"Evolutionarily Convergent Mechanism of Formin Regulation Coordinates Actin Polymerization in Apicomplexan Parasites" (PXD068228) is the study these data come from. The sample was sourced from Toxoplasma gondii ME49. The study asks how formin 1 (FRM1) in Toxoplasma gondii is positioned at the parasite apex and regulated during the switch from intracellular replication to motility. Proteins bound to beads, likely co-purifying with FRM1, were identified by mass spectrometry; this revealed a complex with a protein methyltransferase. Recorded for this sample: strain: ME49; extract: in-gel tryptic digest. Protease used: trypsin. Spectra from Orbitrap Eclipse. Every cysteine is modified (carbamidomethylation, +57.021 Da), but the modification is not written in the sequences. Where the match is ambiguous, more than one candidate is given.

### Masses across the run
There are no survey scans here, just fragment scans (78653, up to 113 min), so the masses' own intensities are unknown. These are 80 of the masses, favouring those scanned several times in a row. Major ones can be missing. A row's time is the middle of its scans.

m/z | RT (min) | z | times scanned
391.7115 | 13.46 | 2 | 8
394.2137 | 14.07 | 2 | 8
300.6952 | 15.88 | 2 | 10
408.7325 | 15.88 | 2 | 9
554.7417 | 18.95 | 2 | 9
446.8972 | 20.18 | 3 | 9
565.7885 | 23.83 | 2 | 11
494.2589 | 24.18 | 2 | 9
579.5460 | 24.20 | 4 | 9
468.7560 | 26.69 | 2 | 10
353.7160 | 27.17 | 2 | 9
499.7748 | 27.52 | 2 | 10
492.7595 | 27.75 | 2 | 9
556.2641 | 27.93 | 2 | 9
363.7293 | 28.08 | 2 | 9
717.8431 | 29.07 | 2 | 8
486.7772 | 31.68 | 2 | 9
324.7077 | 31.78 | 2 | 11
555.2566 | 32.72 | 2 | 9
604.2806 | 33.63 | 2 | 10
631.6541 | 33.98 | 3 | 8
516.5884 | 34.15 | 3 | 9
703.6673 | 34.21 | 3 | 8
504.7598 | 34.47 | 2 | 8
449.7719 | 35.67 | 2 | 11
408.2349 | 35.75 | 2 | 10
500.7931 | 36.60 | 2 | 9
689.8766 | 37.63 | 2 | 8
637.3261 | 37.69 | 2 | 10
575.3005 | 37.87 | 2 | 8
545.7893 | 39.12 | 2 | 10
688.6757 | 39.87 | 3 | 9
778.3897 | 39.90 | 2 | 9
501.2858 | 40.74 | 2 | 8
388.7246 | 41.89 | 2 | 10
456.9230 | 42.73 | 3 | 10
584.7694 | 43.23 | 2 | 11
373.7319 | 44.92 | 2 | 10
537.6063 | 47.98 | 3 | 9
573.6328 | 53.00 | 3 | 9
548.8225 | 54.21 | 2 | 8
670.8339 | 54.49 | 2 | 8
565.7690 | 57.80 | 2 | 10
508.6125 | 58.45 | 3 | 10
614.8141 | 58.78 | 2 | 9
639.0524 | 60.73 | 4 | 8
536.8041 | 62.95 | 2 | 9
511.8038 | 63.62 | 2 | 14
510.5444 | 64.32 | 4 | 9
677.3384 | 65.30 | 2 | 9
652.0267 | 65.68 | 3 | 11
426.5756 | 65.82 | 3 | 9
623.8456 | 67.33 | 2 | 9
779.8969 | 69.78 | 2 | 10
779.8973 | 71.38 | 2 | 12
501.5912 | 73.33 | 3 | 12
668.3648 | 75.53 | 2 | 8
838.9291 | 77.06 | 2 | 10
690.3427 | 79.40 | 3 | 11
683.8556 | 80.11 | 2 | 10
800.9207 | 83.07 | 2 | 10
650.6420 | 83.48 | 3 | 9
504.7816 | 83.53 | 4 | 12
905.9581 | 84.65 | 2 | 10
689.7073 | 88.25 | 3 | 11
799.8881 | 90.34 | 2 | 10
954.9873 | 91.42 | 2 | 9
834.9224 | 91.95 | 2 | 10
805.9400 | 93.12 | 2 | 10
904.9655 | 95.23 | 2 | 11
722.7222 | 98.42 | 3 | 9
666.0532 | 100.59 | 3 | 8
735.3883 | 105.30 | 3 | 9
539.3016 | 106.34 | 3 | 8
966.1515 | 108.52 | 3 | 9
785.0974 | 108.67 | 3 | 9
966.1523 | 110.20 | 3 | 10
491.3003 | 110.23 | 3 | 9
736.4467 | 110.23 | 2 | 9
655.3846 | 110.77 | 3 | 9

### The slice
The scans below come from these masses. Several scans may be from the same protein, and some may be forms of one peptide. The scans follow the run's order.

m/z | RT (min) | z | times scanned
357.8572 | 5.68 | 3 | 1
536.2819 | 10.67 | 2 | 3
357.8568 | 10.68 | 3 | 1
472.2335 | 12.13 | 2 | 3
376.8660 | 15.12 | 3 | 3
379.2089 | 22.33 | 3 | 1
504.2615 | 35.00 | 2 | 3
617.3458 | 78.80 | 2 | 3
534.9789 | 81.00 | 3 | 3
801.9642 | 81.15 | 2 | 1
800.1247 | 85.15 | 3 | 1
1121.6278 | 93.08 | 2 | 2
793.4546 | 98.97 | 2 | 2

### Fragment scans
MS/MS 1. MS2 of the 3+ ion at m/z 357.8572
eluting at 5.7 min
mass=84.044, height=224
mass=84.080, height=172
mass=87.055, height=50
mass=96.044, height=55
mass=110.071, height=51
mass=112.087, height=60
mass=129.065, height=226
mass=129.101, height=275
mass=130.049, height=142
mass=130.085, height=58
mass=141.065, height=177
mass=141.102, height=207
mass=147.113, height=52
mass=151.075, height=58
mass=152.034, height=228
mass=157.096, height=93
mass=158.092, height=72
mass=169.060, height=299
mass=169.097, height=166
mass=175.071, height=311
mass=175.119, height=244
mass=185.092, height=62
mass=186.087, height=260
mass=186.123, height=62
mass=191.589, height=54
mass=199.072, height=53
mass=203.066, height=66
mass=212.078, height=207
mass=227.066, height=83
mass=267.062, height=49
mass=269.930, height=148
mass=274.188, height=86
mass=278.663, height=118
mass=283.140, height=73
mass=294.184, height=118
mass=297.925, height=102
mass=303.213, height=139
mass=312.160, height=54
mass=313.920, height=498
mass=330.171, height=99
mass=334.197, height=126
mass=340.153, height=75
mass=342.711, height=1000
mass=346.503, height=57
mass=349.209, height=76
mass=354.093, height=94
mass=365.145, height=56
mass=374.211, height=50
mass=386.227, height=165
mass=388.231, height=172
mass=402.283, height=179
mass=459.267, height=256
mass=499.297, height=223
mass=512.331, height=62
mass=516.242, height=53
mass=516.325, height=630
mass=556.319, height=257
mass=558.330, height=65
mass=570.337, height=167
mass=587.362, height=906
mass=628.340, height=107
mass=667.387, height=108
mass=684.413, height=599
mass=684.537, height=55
Ion assignments: 147.113 = y1 +K; 303.213 = y2 +R; 402.283 = y3 +V; 516.325 = y4 +N; 587.362 = y5 +A; 294.184 = y5²⁺; 684.413 = y6 +P; 342.711 = y6²⁺; 386.227 = y7²⁺ +S; 186.087 = b2 +GQ; 129.101 = y1-H2O; 130.085 = y1-NH3; 499.297 = y4-NH3; 570.337 = y5-NH3; 667.387 = y6-NH3; 334.197 = y6-NH3²⁺; 169.060 = b2-NH3; 158.092 = a2; 141.102 = PA-CO internal; 157.096 = SP-CO internal; 169.097 = PA internal; 175.071 = DS-CO internal; 185.092 = SP internal; 203.066 = DS internal; 283.140 = PAN internal; 84.044 = Imm-Q-NH3; 84.080 = Imm-K-NH3; 87.055 = Imm-N; 112.087 = Imm-R-NH3
Shortlist: {"GQDSPANVRK": "99%"}
Source protein: Rhoptry neck protein RON5 (RON5, S8ERS3)

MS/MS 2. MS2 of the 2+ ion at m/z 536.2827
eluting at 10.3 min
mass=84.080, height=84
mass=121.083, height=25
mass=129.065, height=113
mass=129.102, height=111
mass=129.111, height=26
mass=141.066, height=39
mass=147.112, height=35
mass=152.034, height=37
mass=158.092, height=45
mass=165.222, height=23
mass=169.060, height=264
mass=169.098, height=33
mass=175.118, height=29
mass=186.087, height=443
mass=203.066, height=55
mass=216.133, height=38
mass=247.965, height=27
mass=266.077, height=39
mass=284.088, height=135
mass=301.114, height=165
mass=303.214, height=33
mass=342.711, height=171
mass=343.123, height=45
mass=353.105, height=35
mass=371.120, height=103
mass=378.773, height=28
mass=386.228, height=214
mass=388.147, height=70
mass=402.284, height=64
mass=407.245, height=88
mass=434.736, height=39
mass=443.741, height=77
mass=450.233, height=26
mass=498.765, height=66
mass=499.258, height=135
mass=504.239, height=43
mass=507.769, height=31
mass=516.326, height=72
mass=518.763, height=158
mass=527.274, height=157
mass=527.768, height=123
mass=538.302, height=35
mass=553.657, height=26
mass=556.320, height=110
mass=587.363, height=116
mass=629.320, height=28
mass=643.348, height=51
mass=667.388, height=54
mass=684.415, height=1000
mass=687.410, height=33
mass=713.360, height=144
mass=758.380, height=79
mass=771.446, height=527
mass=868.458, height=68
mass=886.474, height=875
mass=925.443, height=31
The same neutral mass as scan 1, at another charge, but 5 min later. Shared peaks include scan 1's y1, y2, y3, y4, y5, y6, y6²⁺ and y7²⁺.
Ion assignments: 147.112 = y1 +K; 303.214 = y2 +R; 402.284 = y3 +V; 516.326 = y4 +N; 587.363 = y5 +A; 684.415 = y6 +P; 342.711 = y6²⁺; 771.446 = y7 +S; 386.228 = y7²⁺; 886.474 = y8 +D; 443.741 = y8²⁺; 507.769 = y9²⁺ +Q; 186.087 = b2 +GQ; 301.114 = b3 +D; 388.147 = b4 +S; 925.443 = b9; 129.102 = y1-H2O; 667.388 = y6-NH3; 868.458 = y8-H2O; 434.736 = y8-H2O²⁺; 498.765 = y9-H2O²⁺; 499.258 = y9-NH3²⁺; 169.060 = b2-NH3; 284.088 = b3-NH3; 371.120 = b4-NH3; 158.092 = a2; 527.274 = p-H2O²⁺; 527.768 = p-NH3²⁺; 169.098 = PA internal; 203.066 = DS internal; 84.080 = Imm-K-NH3
Shortlist: {"GQDSPANVRK": "99%"}
Source protein: Rhoptry neck protein RON5 (RON5, S8ERS3)

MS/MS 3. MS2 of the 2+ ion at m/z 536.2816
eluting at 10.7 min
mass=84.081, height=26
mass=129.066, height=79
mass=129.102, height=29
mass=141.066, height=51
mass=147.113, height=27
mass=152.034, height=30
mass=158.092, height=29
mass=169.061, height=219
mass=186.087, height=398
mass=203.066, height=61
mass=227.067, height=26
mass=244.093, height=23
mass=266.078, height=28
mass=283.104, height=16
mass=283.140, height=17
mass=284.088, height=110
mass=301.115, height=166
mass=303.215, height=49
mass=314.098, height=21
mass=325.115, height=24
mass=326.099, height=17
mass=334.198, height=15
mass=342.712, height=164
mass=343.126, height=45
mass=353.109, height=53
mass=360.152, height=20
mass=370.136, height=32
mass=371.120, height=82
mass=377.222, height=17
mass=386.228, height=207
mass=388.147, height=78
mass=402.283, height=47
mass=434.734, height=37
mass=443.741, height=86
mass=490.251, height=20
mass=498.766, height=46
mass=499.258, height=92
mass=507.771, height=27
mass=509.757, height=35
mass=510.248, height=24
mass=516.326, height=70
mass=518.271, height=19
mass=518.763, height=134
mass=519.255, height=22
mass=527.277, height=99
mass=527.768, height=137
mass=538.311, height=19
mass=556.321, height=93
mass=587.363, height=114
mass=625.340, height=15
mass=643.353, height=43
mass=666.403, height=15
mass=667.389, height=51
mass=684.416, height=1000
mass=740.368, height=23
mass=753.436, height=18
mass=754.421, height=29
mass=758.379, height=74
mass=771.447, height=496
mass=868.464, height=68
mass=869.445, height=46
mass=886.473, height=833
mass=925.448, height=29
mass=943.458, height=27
Same neutral mass as scan 1, in a different charge state, but 5 min later. Recurring here: scan 1's y1, y2, y3, y4, y5, y6, y6²⁺ and y7²⁺.
Ion assignments: 147.113 = y1 +K; 303.215 = y2 +R; 402.283 = y3 +V; 516.326 = y4 +N; 587.363 = y5 +A; 684.416 = y6 +P; 342.712 = y6²⁺; 771.447 = y7 +S; 386.228 = y7²⁺; 886.473 = y8 +D; 443.741 = y8²⁺; 507.771 = y9²⁺ +Q; 186.087 = b2 +GQ; 301.115 = b3 +D; 388.147 = b4 +S; 925.448 = b9; 129.102 = y1-H2O; 667.389 = y6-NH3; 334.198 = y6-NH3²⁺; 753.436 = y7-H2O; 754.421 = y7-NH3; 377.222 = y7-H2O²⁺; 868.464 = y8-H2O; 869.445 = y8-NH3; 434.734 = y8-H2O²⁺; 498.766 = y9-H2O²⁺; 499.258 = y9-NH3²⁺; 169.061 = b2-NH3; 283.104 = b3-H2O; 284.088 = b3-NH3; 370.136 = b4-H2O; 371.120 = b4-NH3; 158.092 = a2; 360.152 = a4; 527.277 = p-H2O²⁺; 527.768 = p-NH3²⁺; 203.066 = DS internal; 244.093 = QD internal; 283.140 = PAN internal; 538.311 = PANVR internal; 84.081 = Imm-K-NH3
Shortlist: {"GQDSPANVRK": "99%"}
Source protein: Rhoptry neck protein RON5 (RON5, S8ERS3)

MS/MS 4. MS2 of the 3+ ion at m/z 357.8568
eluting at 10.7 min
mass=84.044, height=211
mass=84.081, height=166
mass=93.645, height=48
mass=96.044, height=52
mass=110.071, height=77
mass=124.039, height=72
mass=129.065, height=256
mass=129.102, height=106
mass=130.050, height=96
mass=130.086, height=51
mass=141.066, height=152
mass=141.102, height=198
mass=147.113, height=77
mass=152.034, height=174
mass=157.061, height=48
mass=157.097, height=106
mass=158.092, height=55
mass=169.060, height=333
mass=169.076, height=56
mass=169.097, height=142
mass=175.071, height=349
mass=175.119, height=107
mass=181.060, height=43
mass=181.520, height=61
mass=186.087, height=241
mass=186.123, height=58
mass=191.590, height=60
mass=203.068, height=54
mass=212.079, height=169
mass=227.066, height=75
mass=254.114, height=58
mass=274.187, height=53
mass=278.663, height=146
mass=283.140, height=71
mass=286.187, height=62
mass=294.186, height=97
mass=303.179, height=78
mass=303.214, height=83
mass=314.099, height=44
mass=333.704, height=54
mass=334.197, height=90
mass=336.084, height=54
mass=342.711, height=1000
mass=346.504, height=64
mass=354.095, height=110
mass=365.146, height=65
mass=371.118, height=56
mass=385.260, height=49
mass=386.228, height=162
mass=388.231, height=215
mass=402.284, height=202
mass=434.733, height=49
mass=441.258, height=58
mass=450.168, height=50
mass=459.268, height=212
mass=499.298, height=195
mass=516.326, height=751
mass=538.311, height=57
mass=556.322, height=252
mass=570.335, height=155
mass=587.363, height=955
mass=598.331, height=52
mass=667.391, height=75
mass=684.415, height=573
The same neutral mass as scan 3, in a different charge state and at about the same time. Recurring here: that scan's y1, y2, y3, y4, y5, y6, y6²⁺ and y7²⁺.
Ion assignments: 147.113 = y1 +K; 303.214 = y2 +R; 402.284 = y3 +V; 516.326 = y4 +N; 587.363 = y5 +A; 294.186 = y5²⁺; 684.415 = y6 +P; 342.711 = y6²⁺; 386.228 = y7²⁺ +S; 186.087 = b2 +GQ; 129.102 = y1-H2O; 130.086 = y1-NH3; 286.187 = y2-NH3; 385.260 = y3-NH3; 499.298 = y4-NH3; 570.335 = y5-NH3; 667.391 = y6-NH3; 334.197 = y6-NH3²⁺; 434.733 = y8-H2O²⁺; 169.060 = b2-NH3; 371.118 = b4-NH3; 158.092 = a2; 141.102 = PA-CO internal; 169.097 = PA internal; 175.071 = DS-CO internal; 203.068 = DS internal; 283.140 = PAN internal; 441.258 = ANVR internal; 538.311 = PANVR internal; 84.044 = Imm-Q-NH3; 84.081 = Imm-K-NH3
Shortlist: {"GQDSPANVRK": "99%"}
Source protein: Rhoptry neck protein RON5 (RON5, S8ERS3)

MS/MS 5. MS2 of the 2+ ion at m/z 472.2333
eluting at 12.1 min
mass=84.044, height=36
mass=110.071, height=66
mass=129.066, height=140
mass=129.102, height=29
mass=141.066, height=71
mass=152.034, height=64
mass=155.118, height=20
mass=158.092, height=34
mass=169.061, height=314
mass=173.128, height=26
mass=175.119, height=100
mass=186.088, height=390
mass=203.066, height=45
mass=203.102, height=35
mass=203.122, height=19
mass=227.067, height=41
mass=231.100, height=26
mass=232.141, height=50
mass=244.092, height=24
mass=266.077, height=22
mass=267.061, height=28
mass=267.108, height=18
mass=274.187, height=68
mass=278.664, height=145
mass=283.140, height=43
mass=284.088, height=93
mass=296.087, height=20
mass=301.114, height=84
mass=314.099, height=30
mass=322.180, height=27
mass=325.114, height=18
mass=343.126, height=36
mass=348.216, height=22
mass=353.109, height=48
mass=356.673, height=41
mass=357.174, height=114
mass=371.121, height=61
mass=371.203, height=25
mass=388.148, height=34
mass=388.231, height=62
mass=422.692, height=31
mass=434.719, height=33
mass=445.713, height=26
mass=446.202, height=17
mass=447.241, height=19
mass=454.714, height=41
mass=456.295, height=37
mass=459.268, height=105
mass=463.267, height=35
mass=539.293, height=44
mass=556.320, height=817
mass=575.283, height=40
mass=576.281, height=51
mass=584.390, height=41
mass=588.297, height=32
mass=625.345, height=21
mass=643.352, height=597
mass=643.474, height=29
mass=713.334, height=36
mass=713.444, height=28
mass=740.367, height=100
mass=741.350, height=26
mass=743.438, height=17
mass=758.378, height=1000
Compared with scan 4, this peptide measures about 128.10 Da lighter. Recurring here: scan 4's b2. Moved by the same mass: scan 4's y2 to 175.119 (y1 here), y3 to 274.187 (y2 here), y4 to 388.231 (y3 here), y5 to 459.268 (y4 here), y6 to 556.320 (y5 here).
Ion assignments: 175.119 = y1 +R; 274.187 = y2 +V; 388.231 = y3 +N; 459.268 = y4 +A; 556.320 = y5 +P; 278.664 = y5²⁺; 643.352 = y6 +S; 322.180 = y6²⁺; 758.378 = y7 +D; 186.088 = b2 +GQ; 301.114 = b3 +D; 388.148 = b4 +S; 371.203 = y3-NH3; 539.293 = y5-NH3; 625.345 = y6-H2O; 740.367 = y7-H2O; 741.350 = y7-NH3; 434.719 = y8-H2O²⁺; 169.061 = b2-NH3; 284.088 = b3-NH3; 371.121 = b4-NH3; 158.092 = a2; 203.066 = DS internal; 244.092 = QD internal; 283.140 = PAN internal; 84.044 = Imm-Q-NH3
Shortlist: {"GQDSPANVR": "99%"}
Source protein: Rhoptry neck protein RON5 (RON5, S8ERS3)

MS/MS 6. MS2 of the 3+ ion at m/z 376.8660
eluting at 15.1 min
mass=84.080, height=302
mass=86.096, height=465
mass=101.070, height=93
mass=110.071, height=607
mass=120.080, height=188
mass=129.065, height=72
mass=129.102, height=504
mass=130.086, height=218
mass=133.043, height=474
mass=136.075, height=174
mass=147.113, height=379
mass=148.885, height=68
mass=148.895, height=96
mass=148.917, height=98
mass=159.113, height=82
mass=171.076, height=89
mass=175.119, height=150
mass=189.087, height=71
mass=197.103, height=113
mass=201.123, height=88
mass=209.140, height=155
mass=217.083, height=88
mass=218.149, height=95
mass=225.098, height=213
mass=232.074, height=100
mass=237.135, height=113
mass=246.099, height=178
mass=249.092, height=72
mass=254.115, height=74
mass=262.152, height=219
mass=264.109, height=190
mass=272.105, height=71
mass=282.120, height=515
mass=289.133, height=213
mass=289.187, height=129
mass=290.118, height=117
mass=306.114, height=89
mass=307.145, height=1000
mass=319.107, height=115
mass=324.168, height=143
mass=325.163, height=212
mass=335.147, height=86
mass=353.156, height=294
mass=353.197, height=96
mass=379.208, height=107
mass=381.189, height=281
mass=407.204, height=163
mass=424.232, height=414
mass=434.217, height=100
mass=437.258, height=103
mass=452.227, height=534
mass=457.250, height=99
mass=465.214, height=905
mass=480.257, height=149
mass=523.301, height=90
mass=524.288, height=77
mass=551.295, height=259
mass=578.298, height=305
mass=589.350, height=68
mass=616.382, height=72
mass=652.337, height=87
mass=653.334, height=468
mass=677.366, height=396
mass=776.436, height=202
Ion assignments: 147.113 = y1 +K; 307.145 = y2 +C; 465.214 = y4 +SA; 578.298 = y5 +L; 677.366 = y6 +V; 776.436 = y7 +V; 457.250 = y8²⁺ +H; 129.065 = b2 +AG; 353.156 = b4 +SH; 452.227 = b5 +V; 551.295 = b6 +V; 129.102 = y1-H2O; 130.086 = y1-NH3; 289.133 = y2-H2O; 290.118 = y2-NH3; 335.147 = b4-H2O; 434.217 = b5-H2O; 101.070 = a2; 325.163 = a4; 424.232 = a5; 523.301 = a6; 197.103 = SH-CO internal; 201.123 = LS internal; 209.140 = HV-CO internal; 225.098 = SH internal; 232.074 = AC internal; 237.135 = HV internal; 264.109 = GSH-H2O internal; 282.120 = GSH internal; 319.107 = SAC internal; 324.168 = SHV internal; 381.189 = GSHV internal; 84.080 = Imm-K-NH3; 86.096 = Imm-L/I; 110.071 = Imm-H; 133.043 = Imm-C(cam)
Shortlist: {"AGSHVVLSACK": "99%"}
Source protein: Rhoptry neck protein RON5 (RON5, S8ERS3)

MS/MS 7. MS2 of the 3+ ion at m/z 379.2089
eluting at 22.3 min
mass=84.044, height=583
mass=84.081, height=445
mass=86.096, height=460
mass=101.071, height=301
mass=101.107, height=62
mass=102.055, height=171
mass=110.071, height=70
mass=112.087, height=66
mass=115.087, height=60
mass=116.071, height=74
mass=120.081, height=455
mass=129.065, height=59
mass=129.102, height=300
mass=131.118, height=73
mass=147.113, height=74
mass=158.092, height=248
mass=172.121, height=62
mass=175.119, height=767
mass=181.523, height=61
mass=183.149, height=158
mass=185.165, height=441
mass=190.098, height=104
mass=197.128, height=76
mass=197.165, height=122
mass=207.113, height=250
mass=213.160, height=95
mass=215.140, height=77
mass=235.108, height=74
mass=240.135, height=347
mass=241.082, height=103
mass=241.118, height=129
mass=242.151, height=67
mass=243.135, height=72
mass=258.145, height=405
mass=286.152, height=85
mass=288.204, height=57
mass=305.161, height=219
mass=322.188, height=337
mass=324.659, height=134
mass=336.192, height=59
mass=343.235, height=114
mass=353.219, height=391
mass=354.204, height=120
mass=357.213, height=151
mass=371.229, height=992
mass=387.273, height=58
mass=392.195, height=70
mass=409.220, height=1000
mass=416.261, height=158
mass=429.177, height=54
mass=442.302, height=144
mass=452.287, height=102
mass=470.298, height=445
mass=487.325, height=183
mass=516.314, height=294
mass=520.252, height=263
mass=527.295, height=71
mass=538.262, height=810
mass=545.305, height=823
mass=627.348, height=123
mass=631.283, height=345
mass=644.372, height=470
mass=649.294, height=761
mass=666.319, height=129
Ion assignments: 175.119 = y1 +R; 322.188 = y2 +F; 409.220 = y3 +S; 538.262 = y4 +E; 666.319 = y5 +Q; 258.145 = b2 +KE; 371.229 = b3 +I; 470.298 = b4 +V; 158.092 = y1-NH3; 305.161 = y2-NH3; 392.195 = y3-NH3; 520.252 = y4-H2O; 649.294 = y5-NH3; 324.659 = y5-H2O²⁺; 240.135 = b2-H2O; 241.118 = b2-NH3; 353.219 = b3-H2O; 354.204 = b3-NH3; 452.287 = b4-H2O; 101.107 = a1; 343.235 = a3; 442.302 = a4; 185.165 = IV-CO internal; 207.113 = SF-CO internal; 213.160 = IV internal; 215.140 = EI-CO internal; 235.108 = SF internal; 243.135 = EI internal; 84.044 = Imm-E-H2O; 84.081 = Imm-K-NH3; 86.096 = Imm-L/I; 101.071 = Imm-Q; 102.055 = Imm-E; 112.087 = Imm-R-NH3; 120.081 = Imm-F
Shortlist: {"KEIVQESFR": "99%"}
Source protein: Rhoptry neck protein RON5 (RON5, S8ERS3)

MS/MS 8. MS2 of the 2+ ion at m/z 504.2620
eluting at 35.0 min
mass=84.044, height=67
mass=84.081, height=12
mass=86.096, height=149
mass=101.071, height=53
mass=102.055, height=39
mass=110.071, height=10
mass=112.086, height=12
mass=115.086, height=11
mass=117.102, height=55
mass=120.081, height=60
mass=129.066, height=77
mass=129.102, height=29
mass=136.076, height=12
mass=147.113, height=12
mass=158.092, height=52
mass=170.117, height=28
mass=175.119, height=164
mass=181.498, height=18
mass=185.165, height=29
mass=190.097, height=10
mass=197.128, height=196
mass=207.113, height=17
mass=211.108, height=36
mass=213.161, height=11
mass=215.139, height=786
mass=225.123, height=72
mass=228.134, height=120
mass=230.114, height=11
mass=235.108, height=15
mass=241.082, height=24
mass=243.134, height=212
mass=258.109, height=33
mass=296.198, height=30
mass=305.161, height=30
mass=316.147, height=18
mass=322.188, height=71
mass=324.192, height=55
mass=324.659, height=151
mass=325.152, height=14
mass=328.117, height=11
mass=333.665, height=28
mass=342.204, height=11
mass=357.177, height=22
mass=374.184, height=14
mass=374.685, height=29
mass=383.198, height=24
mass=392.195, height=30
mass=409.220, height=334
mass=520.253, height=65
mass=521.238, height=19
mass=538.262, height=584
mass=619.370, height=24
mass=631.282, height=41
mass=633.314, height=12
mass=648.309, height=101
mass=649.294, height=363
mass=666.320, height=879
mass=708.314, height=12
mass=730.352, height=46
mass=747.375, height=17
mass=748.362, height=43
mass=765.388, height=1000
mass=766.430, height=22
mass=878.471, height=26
Relative to scan 7, the neutral mass is about 128.10 Da lighter. Recurring here: that scan's y1, y2, y3, y4 and y5. Shifted by that mass: that scan's b3 to 243.134 (b2 here), b4 to 342.204 (b3 here).
Ion assignments: 175.119 = y1 +R; 322.188 = y2 +F; 409.220 = y3 +S; 538.262 = y4 +E; 666.320 = y5 +Q; 333.665 = y5²⁺; 765.388 = y6 +V; 383.198 = y6²⁺; 878.471 = y7 +I; 243.134 = b2 +EI; 342.204 = b3 +V; 158.092 = y1-NH3; 305.161 = y2-NH3; 392.195 = y3-NH3; 520.253 = y4-H2O; 521.238 = y4-NH3; 648.309 = y5-H2O; 649.294 = y5-NH3; 324.659 = y5-H2O²⁺; 325.152 = y5-NH3²⁺; 747.375 = y6-H2O; 748.362 = y6-NH3; 374.685 = y6-NH3²⁺; 225.123 = b2-H2O; 324.192 = b3-H2O; 102.055 = a1; 215.139 = a2; 185.165 = IV-CO internal; 207.113 = SF-CO internal; 213.161 = IV internal; 228.134 = VQ internal; 230.114 = QE-CO internal; 235.108 = SF internal; 258.109 = QE internal; 357.177 = VQE internal; 84.044 = Imm-E-H2O; 86.096 = Imm-L/I; 101.071 = Imm-Q; 112.086 = Imm-R-NH3; 120.081 = Imm-F
Shortlist: {"EIVQESFR": "99%"}
Source protein: Rhoptry neck protein RON5 (RON5, S8ERS3)

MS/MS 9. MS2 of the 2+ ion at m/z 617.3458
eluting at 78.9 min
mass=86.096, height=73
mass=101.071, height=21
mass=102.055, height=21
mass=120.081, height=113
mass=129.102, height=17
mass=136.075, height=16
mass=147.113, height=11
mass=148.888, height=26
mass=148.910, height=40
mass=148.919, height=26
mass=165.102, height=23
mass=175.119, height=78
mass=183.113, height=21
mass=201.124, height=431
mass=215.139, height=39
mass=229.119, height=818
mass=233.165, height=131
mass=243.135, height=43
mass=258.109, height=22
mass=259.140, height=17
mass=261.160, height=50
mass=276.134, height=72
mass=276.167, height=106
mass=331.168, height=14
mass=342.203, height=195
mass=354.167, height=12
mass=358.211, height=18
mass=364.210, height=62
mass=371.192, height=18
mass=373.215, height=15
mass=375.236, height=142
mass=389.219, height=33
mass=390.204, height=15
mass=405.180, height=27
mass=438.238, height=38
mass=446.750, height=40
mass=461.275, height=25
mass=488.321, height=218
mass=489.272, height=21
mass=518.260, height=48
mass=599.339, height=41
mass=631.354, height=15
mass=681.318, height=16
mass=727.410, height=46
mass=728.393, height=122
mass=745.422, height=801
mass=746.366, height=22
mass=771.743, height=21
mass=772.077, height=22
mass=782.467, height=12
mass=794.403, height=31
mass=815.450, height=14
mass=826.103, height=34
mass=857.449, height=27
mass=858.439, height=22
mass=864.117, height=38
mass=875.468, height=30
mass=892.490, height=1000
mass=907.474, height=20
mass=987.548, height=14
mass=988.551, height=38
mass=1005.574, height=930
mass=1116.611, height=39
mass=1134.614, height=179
Ion assignments: 175.119 = y1 +R; 276.167 = y2 +T; 375.236 = y3 +V; 488.321 = y4 +I; 745.422 = y6 +QE; 373.215 = y6²⁺; 892.490 = y7 +F; 446.750 = y7²⁺; 1005.574 = y8 +L; 1134.614 = y9 +E; 229.119 = b2 +VE; 342.203 = b3 +L; 489.272 = b4 +F; 746.366 = b6 +QE; 259.140 = y2-NH3; 358.211 = y3-NH3; 727.410 = y6-H2O; 728.393 = y6-NH3; 364.210 = y6-H2O²⁺; 875.468 = y7-NH3; 438.238 = y7-NH3²⁺; 988.551 = y8-NH3; 1116.611 = y9-H2O; 201.124 = a2; 461.275 = a4; 215.139 = EL-CO internal; 233.165 = LF-CO internal; 243.135 = EL internal; 258.109 = QE internal; 261.160 = LF internal; 276.134 = FQ internal; 371.192 = QEI internal; 389.219 = LFQ internal; 390.204 = ELF internal; 405.180 = FQE internal; 518.260 = ELFQ internal; 86.096 = Imm-L/I; 101.071 = Imm-Q; 102.055 = Imm-E; 120.081 = Imm-F
Shortlist: {"VELFQEIVTR": "99%"}
Source protein: Rhoptry neck protein RON5 (RON5, S8ERS3)

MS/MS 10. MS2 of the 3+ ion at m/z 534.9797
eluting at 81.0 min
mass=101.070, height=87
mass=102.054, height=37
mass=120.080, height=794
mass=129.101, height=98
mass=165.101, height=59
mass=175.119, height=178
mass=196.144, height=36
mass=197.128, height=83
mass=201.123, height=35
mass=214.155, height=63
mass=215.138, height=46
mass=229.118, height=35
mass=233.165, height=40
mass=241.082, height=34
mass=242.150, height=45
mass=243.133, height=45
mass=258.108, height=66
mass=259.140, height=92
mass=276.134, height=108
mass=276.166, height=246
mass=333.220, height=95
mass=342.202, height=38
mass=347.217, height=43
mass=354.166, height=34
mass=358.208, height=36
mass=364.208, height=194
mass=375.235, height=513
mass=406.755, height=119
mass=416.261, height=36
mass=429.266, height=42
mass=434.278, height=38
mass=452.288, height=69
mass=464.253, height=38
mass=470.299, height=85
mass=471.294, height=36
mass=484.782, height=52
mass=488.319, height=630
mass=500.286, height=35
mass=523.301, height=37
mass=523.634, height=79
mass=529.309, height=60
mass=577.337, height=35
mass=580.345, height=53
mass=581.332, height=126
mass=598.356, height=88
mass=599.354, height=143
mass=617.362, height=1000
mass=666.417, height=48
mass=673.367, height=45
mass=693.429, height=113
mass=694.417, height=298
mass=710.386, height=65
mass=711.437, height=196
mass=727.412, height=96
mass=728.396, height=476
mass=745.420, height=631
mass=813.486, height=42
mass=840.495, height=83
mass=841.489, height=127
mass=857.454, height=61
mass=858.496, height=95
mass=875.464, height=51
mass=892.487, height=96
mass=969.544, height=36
Relative to scan 9, this peptide measures about 369.24 Da heavier. Recurring here: that scan's y1, y2, y3, y4, y6 and y7. Shifted by that mass: that scan's b2 to 598.356 (b5 here), b3 to 711.437 (b6 here).
Ion assignments: 175.119 = y1 +R; 276.166 = y2 +T; 375.235 = y3 +V; 488.319 = y4 +I; 617.362 = y5 +E; 745.420 = y6 +Q; 892.487 = y7 +F; 242.150 = b2 +QL; 598.356 = b5 +KVE; 711.437 = b6 +L; 259.140 = y2-NH3; 358.208 = y3-NH3; 471.294 = y4-NH3; 599.354 = y5-H2O; 727.412 = y6-H2O; 728.396 = y6-NH3; 364.208 = y6-H2O²⁺; 875.464 = y7-NH3; 452.288 = b4-NH3; 580.345 = b5-H2O; 581.332 = b5-NH3; 693.429 = b6-H2O; 694.417 = b6-NH3; 347.217 = b6-H2O²⁺; 840.495 = b7-H2O; 969.544 = b8-NH3; 484.782 = b8-H2O²⁺; 101.070 = a1; 214.155 = a2; 201.123 = VT internal; 215.138 = EL-CO internal; 229.118 = VE internal; 243.133 = EL internal; 258.108 = QE internal; 276.134 = FQ internal; 342.202 = VEL internal; 470.299 = LKVE internal; 102.054 = Imm-E; 120.080 = Imm-F
Shortlist: {"QLKVELFQEIVTR": "99%"}
Source protein: Rhoptry neck protein RON5 (RON5, S8ERS3)

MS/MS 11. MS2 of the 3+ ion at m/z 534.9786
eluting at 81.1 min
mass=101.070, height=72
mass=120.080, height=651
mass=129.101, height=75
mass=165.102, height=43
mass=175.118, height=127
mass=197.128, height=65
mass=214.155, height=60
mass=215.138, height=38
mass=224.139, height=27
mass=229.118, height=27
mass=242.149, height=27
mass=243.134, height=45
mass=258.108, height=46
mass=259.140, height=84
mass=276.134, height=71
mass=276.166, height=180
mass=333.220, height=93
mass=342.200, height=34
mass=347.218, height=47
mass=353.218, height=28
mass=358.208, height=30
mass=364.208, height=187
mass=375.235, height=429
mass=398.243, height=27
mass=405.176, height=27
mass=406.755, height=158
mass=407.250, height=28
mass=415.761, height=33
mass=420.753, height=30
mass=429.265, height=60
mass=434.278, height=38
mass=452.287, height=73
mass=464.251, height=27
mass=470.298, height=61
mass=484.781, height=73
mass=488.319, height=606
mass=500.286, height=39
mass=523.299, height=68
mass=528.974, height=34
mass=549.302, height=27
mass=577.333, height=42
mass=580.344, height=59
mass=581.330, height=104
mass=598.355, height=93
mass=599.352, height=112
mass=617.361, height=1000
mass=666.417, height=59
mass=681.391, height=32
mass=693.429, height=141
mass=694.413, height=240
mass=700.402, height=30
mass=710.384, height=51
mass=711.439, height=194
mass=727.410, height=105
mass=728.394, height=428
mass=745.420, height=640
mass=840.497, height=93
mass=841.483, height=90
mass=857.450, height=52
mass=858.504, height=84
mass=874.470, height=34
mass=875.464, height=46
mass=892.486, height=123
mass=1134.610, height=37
The same precursor as scan 10 and at about the same time. Recurring here: that scan's b6, y1, y2, y3, y4, y5, y6 and y7.
Ion assignments: 175.118 = y1 +R; 276.166 = y2 +T; 375.235 = y3 +V; 488.319 = y4 +I; 617.361 = y5 +E; 745.420 = y6 +Q; 892.486 = y7 +F; 1134.610 = y9 +EL; 681.391 = y11²⁺ +KV; 242.149 = b2 +QL; 598.355 = b5 +KVE; 711.439 = b6 +L; 858.504 = b7 +F; 259.140 = y2-NH3; 358.208 = y3-NH3; 599.352 = y5-H2O; 727.410 = y6-H2O; 728.394 = y6-NH3; 364.208 = y6-H2O²⁺; 874.470 = y7-H2O; 875.464 = y7-NH3; 224.139 = b2-H2O; 353.218 = b3-NH3; 452.287 = b4-NH3; 580.344 = b5-H2O; 581.330 = b5-NH3; 693.429 = b6-H2O; 694.413 = b6-NH3; 347.218 = b6-H2O²⁺; 840.497 = b7-H2O; 841.483 = b7-NH3; 420.753 = b7-H2O²⁺; 484.781 = b8-H2O²⁺; 549.302 = b9-H2O²⁺; 101.070 = a1; 214.155 = a2; 528.974 = p-H2O³⁺; 215.138 = EL-CO internal; 229.118 = VE internal; 243.134 = EL internal; 258.108 = QE internal; 276.134 = FQ internal; 342.200 = VEL internal; 405.176 = FQE internal; 470.298 = LKVE internal; 120.080 = Imm-F
Shortlist: {"QLKVELFQEIVTR": "99%"}
Source protein: Rhoptry neck protein RON5 (RON5, S8ERS3)

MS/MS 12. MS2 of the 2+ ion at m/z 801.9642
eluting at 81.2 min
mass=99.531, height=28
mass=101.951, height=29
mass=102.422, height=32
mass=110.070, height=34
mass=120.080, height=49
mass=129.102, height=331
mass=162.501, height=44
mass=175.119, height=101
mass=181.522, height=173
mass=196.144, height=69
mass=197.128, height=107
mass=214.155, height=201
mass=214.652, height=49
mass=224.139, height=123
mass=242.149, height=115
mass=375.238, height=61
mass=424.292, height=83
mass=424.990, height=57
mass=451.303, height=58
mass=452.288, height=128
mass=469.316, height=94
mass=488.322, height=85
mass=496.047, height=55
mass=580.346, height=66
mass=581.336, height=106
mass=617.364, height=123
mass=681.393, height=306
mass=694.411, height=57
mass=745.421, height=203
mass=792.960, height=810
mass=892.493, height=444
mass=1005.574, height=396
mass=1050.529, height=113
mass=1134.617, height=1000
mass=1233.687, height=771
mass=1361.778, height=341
Same neutral mass as scan 11, in a different charge state and at about the same time. Recurring here: scan 11's y1, y3, y4, y5, y6, y7, y9 and y11²⁺.
Ion assignments: 175.119 = y1 +R; 375.238 = y3 +VT; 488.322 = y4 +I; 617.364 = y5 +E; 745.421 = y6 +Q; 892.493 = y7 +F; 1005.574 = y8 +L; 1134.617 = y9 +E; 1233.687 = y10 +V; 1361.778 = y11 +K; 681.393 = y11²⁺; 242.149 = b2 +QL; 469.316 = b4 +KV; 224.139 = b2-H2O; 451.303 = b4-H2O; 452.288 = b4-NH3; 580.346 = b5-H2O; 581.336 = b5-NH3; 694.411 = b6-NH3; 214.155 = a2; 792.960 = p-H2O²⁺; 120.080 = Imm-F
Shortlist: {"QLKVELFQEIVTR": "99%"}
Source protein: Rhoptry neck protein RON5 (RON5, S8ERS3)

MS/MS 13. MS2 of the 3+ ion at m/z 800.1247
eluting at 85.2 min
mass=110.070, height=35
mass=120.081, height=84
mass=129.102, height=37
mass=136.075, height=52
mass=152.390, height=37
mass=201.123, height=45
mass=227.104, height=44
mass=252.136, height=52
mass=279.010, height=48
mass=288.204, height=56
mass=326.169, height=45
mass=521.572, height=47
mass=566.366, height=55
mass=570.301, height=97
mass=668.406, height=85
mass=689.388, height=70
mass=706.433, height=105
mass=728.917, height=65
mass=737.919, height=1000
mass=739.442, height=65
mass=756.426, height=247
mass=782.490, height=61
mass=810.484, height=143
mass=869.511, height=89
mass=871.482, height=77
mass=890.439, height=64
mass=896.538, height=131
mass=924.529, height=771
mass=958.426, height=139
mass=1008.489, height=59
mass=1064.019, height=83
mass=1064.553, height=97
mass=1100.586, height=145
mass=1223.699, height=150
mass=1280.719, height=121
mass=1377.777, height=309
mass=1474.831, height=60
Ion assignments: 288.204 = y2 +LR; 756.426 = y6; 869.511 = y7 +I; 1223.699 = y11; 1280.719 = y12 +G; 1377.777 = y13 +P; 689.388 = y13²⁺; 1474.831 = y14 +P; 737.919 = y14²⁺; 668.406 = b6; 739.442 = b7 +A; 810.484 = b8 +A; 924.529 = b9 +N; 728.917 = y14-H2O²⁺; 782.490 = a8; 896.538 = a9; 201.123 = TV internal; 252.136 = PPG internal
Shortlist: {"RLVEAVAANPPGPGTVIPLEELR": "90%"}
Source protein: Rhoptry neck protein RON5 (RON5, S8ERS3)

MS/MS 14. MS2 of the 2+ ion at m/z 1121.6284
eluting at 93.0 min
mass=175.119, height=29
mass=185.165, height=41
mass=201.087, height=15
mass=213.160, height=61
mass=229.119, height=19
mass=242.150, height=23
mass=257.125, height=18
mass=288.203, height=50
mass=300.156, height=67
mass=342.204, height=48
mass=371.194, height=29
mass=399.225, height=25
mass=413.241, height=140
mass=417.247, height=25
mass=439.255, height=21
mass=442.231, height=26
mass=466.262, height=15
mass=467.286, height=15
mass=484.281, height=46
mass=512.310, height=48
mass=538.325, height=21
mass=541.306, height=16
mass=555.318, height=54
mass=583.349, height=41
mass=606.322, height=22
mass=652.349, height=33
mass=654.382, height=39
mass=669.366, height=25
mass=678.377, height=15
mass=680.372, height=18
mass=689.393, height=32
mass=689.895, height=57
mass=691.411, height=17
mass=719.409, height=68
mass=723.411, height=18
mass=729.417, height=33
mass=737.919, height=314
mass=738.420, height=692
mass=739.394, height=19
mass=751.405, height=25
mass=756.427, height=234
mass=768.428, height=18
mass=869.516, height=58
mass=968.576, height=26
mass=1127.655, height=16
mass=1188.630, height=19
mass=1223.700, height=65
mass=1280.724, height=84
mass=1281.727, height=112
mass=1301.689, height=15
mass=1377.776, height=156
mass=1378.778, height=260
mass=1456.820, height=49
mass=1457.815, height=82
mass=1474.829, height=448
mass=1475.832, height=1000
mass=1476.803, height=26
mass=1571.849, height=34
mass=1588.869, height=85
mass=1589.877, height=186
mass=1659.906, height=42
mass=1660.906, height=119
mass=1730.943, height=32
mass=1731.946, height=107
Against scan 13, the neutral mass is about 156.11 Da lighter. Recurring here: that scan's y6, y7, y11, y12, y13, y13²⁺, y14 and y14²⁺. Shifted by that mass: that scan's b8 to 654.382 (b7 here), b9 to 768.428 (b8 here).
Ion assignments: 175.119 = y1 +R; 288.203 = y2 +L; 417.247 = y3 +E; 756.427 = y6 +PLE; 869.516 = y7 +I; 968.576 = y8 +V; 1223.700 = y11 +PGT; 1280.724 = y12 +G; 1377.776 = y13 +P; 689.393 = y13²⁺; 1474.829 = y14 +P; 737.919 = y14²⁺; 1588.869 = y15 +N; 1659.906 = y16 +A; 1730.943 = y17 +A; 213.160 = b2 +LV; 342.204 = b3 +E; 413.241 = b4 +A; 512.310 = b5 +V; 583.349 = b6 +A; 654.382 = b7 +A; 768.428 = b8 +N; 738.420 = y6-H2O; 739.394 = y6-NH3; 1456.820 = y14-H2O; 1457.815 = y14-NH3; 1571.849 = y15-NH3; 751.405 = b8-NH3; 185.165 = a2; 201.087 = EA internal; 229.119 = VE internal; 242.150 = AVA internal; 257.125 = AAN internal; 300.156 = VEA internal; 371.194 = EAVA internal; 399.225 = VEAV internal; 1281.727 = y12 M+1; 1378.778 = y13 M+1
Shortlist: {"LVEAVAANPPGPGTVIPLEELR": "99%"}
Source protein: Rhoptry neck protein RON5 (RON5, S8ERS3)

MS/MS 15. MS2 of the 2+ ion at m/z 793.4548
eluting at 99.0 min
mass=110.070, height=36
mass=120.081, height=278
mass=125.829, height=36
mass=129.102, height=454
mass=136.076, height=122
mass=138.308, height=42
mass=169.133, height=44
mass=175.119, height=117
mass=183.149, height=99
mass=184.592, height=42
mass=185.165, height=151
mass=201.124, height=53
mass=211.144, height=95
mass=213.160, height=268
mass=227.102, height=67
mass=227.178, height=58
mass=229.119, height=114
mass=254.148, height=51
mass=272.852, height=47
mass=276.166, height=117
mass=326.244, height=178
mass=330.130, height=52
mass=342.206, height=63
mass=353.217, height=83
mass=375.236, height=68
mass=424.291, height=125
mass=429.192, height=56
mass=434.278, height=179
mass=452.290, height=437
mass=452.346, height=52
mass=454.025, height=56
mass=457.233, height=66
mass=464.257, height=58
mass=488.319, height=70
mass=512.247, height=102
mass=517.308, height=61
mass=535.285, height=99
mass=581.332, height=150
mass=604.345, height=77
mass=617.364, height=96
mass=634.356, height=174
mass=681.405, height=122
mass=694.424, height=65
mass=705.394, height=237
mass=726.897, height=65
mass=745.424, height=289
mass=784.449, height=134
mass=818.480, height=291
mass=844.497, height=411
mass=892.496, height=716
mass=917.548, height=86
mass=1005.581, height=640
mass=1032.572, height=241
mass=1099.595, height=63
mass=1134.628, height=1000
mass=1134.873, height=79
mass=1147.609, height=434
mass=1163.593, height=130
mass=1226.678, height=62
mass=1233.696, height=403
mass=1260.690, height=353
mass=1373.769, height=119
Relative to scan 12, the neutral mass is about 17.02 Da lighter. Shared peaks include scan 12's y4, y5, y6, y7, y8, y9, y10 and y11²⁺. Moved by the same mass: scan 12's b4 to 452.290.
Ion assignments: 175.119 = y1 +R; 276.166 = y2 +T; 375.236 = y3 +V; 488.319 = y4 +I; 617.364 = y5 +E; 745.424 = y6 +Q; 892.496 = y7 +F; 1005.581 = y8 +L; 1134.628 = y9 +E; 1233.696 = y10 +V; 681.405 = y11²⁺ +K; 353.217 = b3 +[Gln->pyro-Glu]-QLK; 452.290 = b4 +V; 581.332 = b5 +E; 694.424 = b6 +L; 434.278 = b4-H2O; 424.291 = a4; 784.449 = p-H2O²⁺; 185.165 = IV-CO internal; 201.124 = VT internal; 213.160 = IV internal; 229.119 = VE internal; 342.206 = VEL internal; 120.081 = Imm-F
Shortlist: {"[Gln->pyro-Glu]-QLKVELFQEIVTR": "99%"}
Source protein: Rhoptry neck protein RON5 (RON5, S8ERS3)

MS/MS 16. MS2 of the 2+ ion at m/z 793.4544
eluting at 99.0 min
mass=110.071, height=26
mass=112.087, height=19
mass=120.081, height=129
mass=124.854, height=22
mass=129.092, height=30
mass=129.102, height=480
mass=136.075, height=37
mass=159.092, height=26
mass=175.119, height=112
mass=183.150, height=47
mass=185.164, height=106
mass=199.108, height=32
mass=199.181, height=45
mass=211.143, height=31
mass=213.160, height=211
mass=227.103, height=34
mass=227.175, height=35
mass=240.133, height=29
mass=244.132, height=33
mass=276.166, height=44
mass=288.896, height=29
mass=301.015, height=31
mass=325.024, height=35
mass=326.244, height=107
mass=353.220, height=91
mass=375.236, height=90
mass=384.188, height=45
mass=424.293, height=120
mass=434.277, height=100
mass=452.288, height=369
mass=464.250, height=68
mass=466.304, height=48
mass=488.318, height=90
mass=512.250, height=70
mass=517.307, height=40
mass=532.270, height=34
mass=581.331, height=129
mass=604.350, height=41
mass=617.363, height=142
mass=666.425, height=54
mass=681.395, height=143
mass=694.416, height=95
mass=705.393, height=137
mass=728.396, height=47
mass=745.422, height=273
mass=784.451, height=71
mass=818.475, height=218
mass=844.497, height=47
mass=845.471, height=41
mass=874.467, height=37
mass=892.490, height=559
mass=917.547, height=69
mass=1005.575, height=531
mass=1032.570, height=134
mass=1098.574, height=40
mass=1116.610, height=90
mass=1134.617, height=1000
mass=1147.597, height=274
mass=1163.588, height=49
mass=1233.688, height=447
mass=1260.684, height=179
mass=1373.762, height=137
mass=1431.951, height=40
Same precursor as scan 15 and at about the same time. The peaks in common include that scan's y4, y5, y6, y7, y8, y9, y10 and y11²⁺.
Ion assignments: 175.119 = y1 +R; 276.166 = y2 +T; 375.236 = y3 +V; 488.318 = y4 +I; 617.363 = y5 +E; 745.422 = y6 +Q; 892.490 = y7 +F; 1005.575 = y8 +L; 1134.617 = y9 +E; 1233.688 = y10 +V; 681.395 = y11²⁺ +K; 353.220 = b3 +[Gln->pyro-Glu]-QLK; 452.288 = b4 +V; 581.331 = b5 +E; 694.416 = b6 +L; 728.396 = y6-NH3; 1116.610 = y9-H2O; 434.277 = b4-H2O; 424.293 = a4; 784.451 = p-H2O²⁺; 185.164 = IV-CO internal; 213.160 = IV internal; 112.087 = Imm-R-NH3; 120.081 = Imm-F
Shortlist: {"[Gln->pyro-Glu]-QLKVELFQEIVTR": "99%"}
Source protein: Rhoptry neck protein RON5 (RON5, S8ERS3)

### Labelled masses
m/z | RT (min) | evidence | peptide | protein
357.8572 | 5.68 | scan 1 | GQDSPANVRK | RON5
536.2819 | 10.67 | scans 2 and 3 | GQDSPANVRK | RON5
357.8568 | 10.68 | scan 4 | GQDSPANVRK | RON5
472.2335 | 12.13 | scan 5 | GQDSPANVR | RON5
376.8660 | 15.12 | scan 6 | AGSHVVLSACK | RON5
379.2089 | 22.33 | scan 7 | KEIVQESFR | RON5
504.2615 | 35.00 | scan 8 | EIVQESFR | RON5
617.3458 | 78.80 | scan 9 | VELFQEIVTR | RON5
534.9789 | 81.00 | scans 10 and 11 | QLKVELFQEIVTR | RON5
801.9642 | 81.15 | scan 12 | QLKVELFQEIVTR | RON5
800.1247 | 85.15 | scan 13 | RLVEAVAANPPGPGTVIPLEELR | RON5
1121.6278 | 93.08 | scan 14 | LVEAVAANPPGPGTVIPLEELR | RON5
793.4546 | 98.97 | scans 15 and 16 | [Gln->pyro-Glu]-QLKVELFQEIVTR | RON5

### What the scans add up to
- Scans 1, 2, 3, 4, 5, 6, 7, 8, 9, 10, 11, 12, 13, 14, 15 and 16: 9 peptides of Rhoptry neck protein RON5 (RON5, S8ERS3). These scans cover residues 436-469 and 534-564 of its 1702 residues.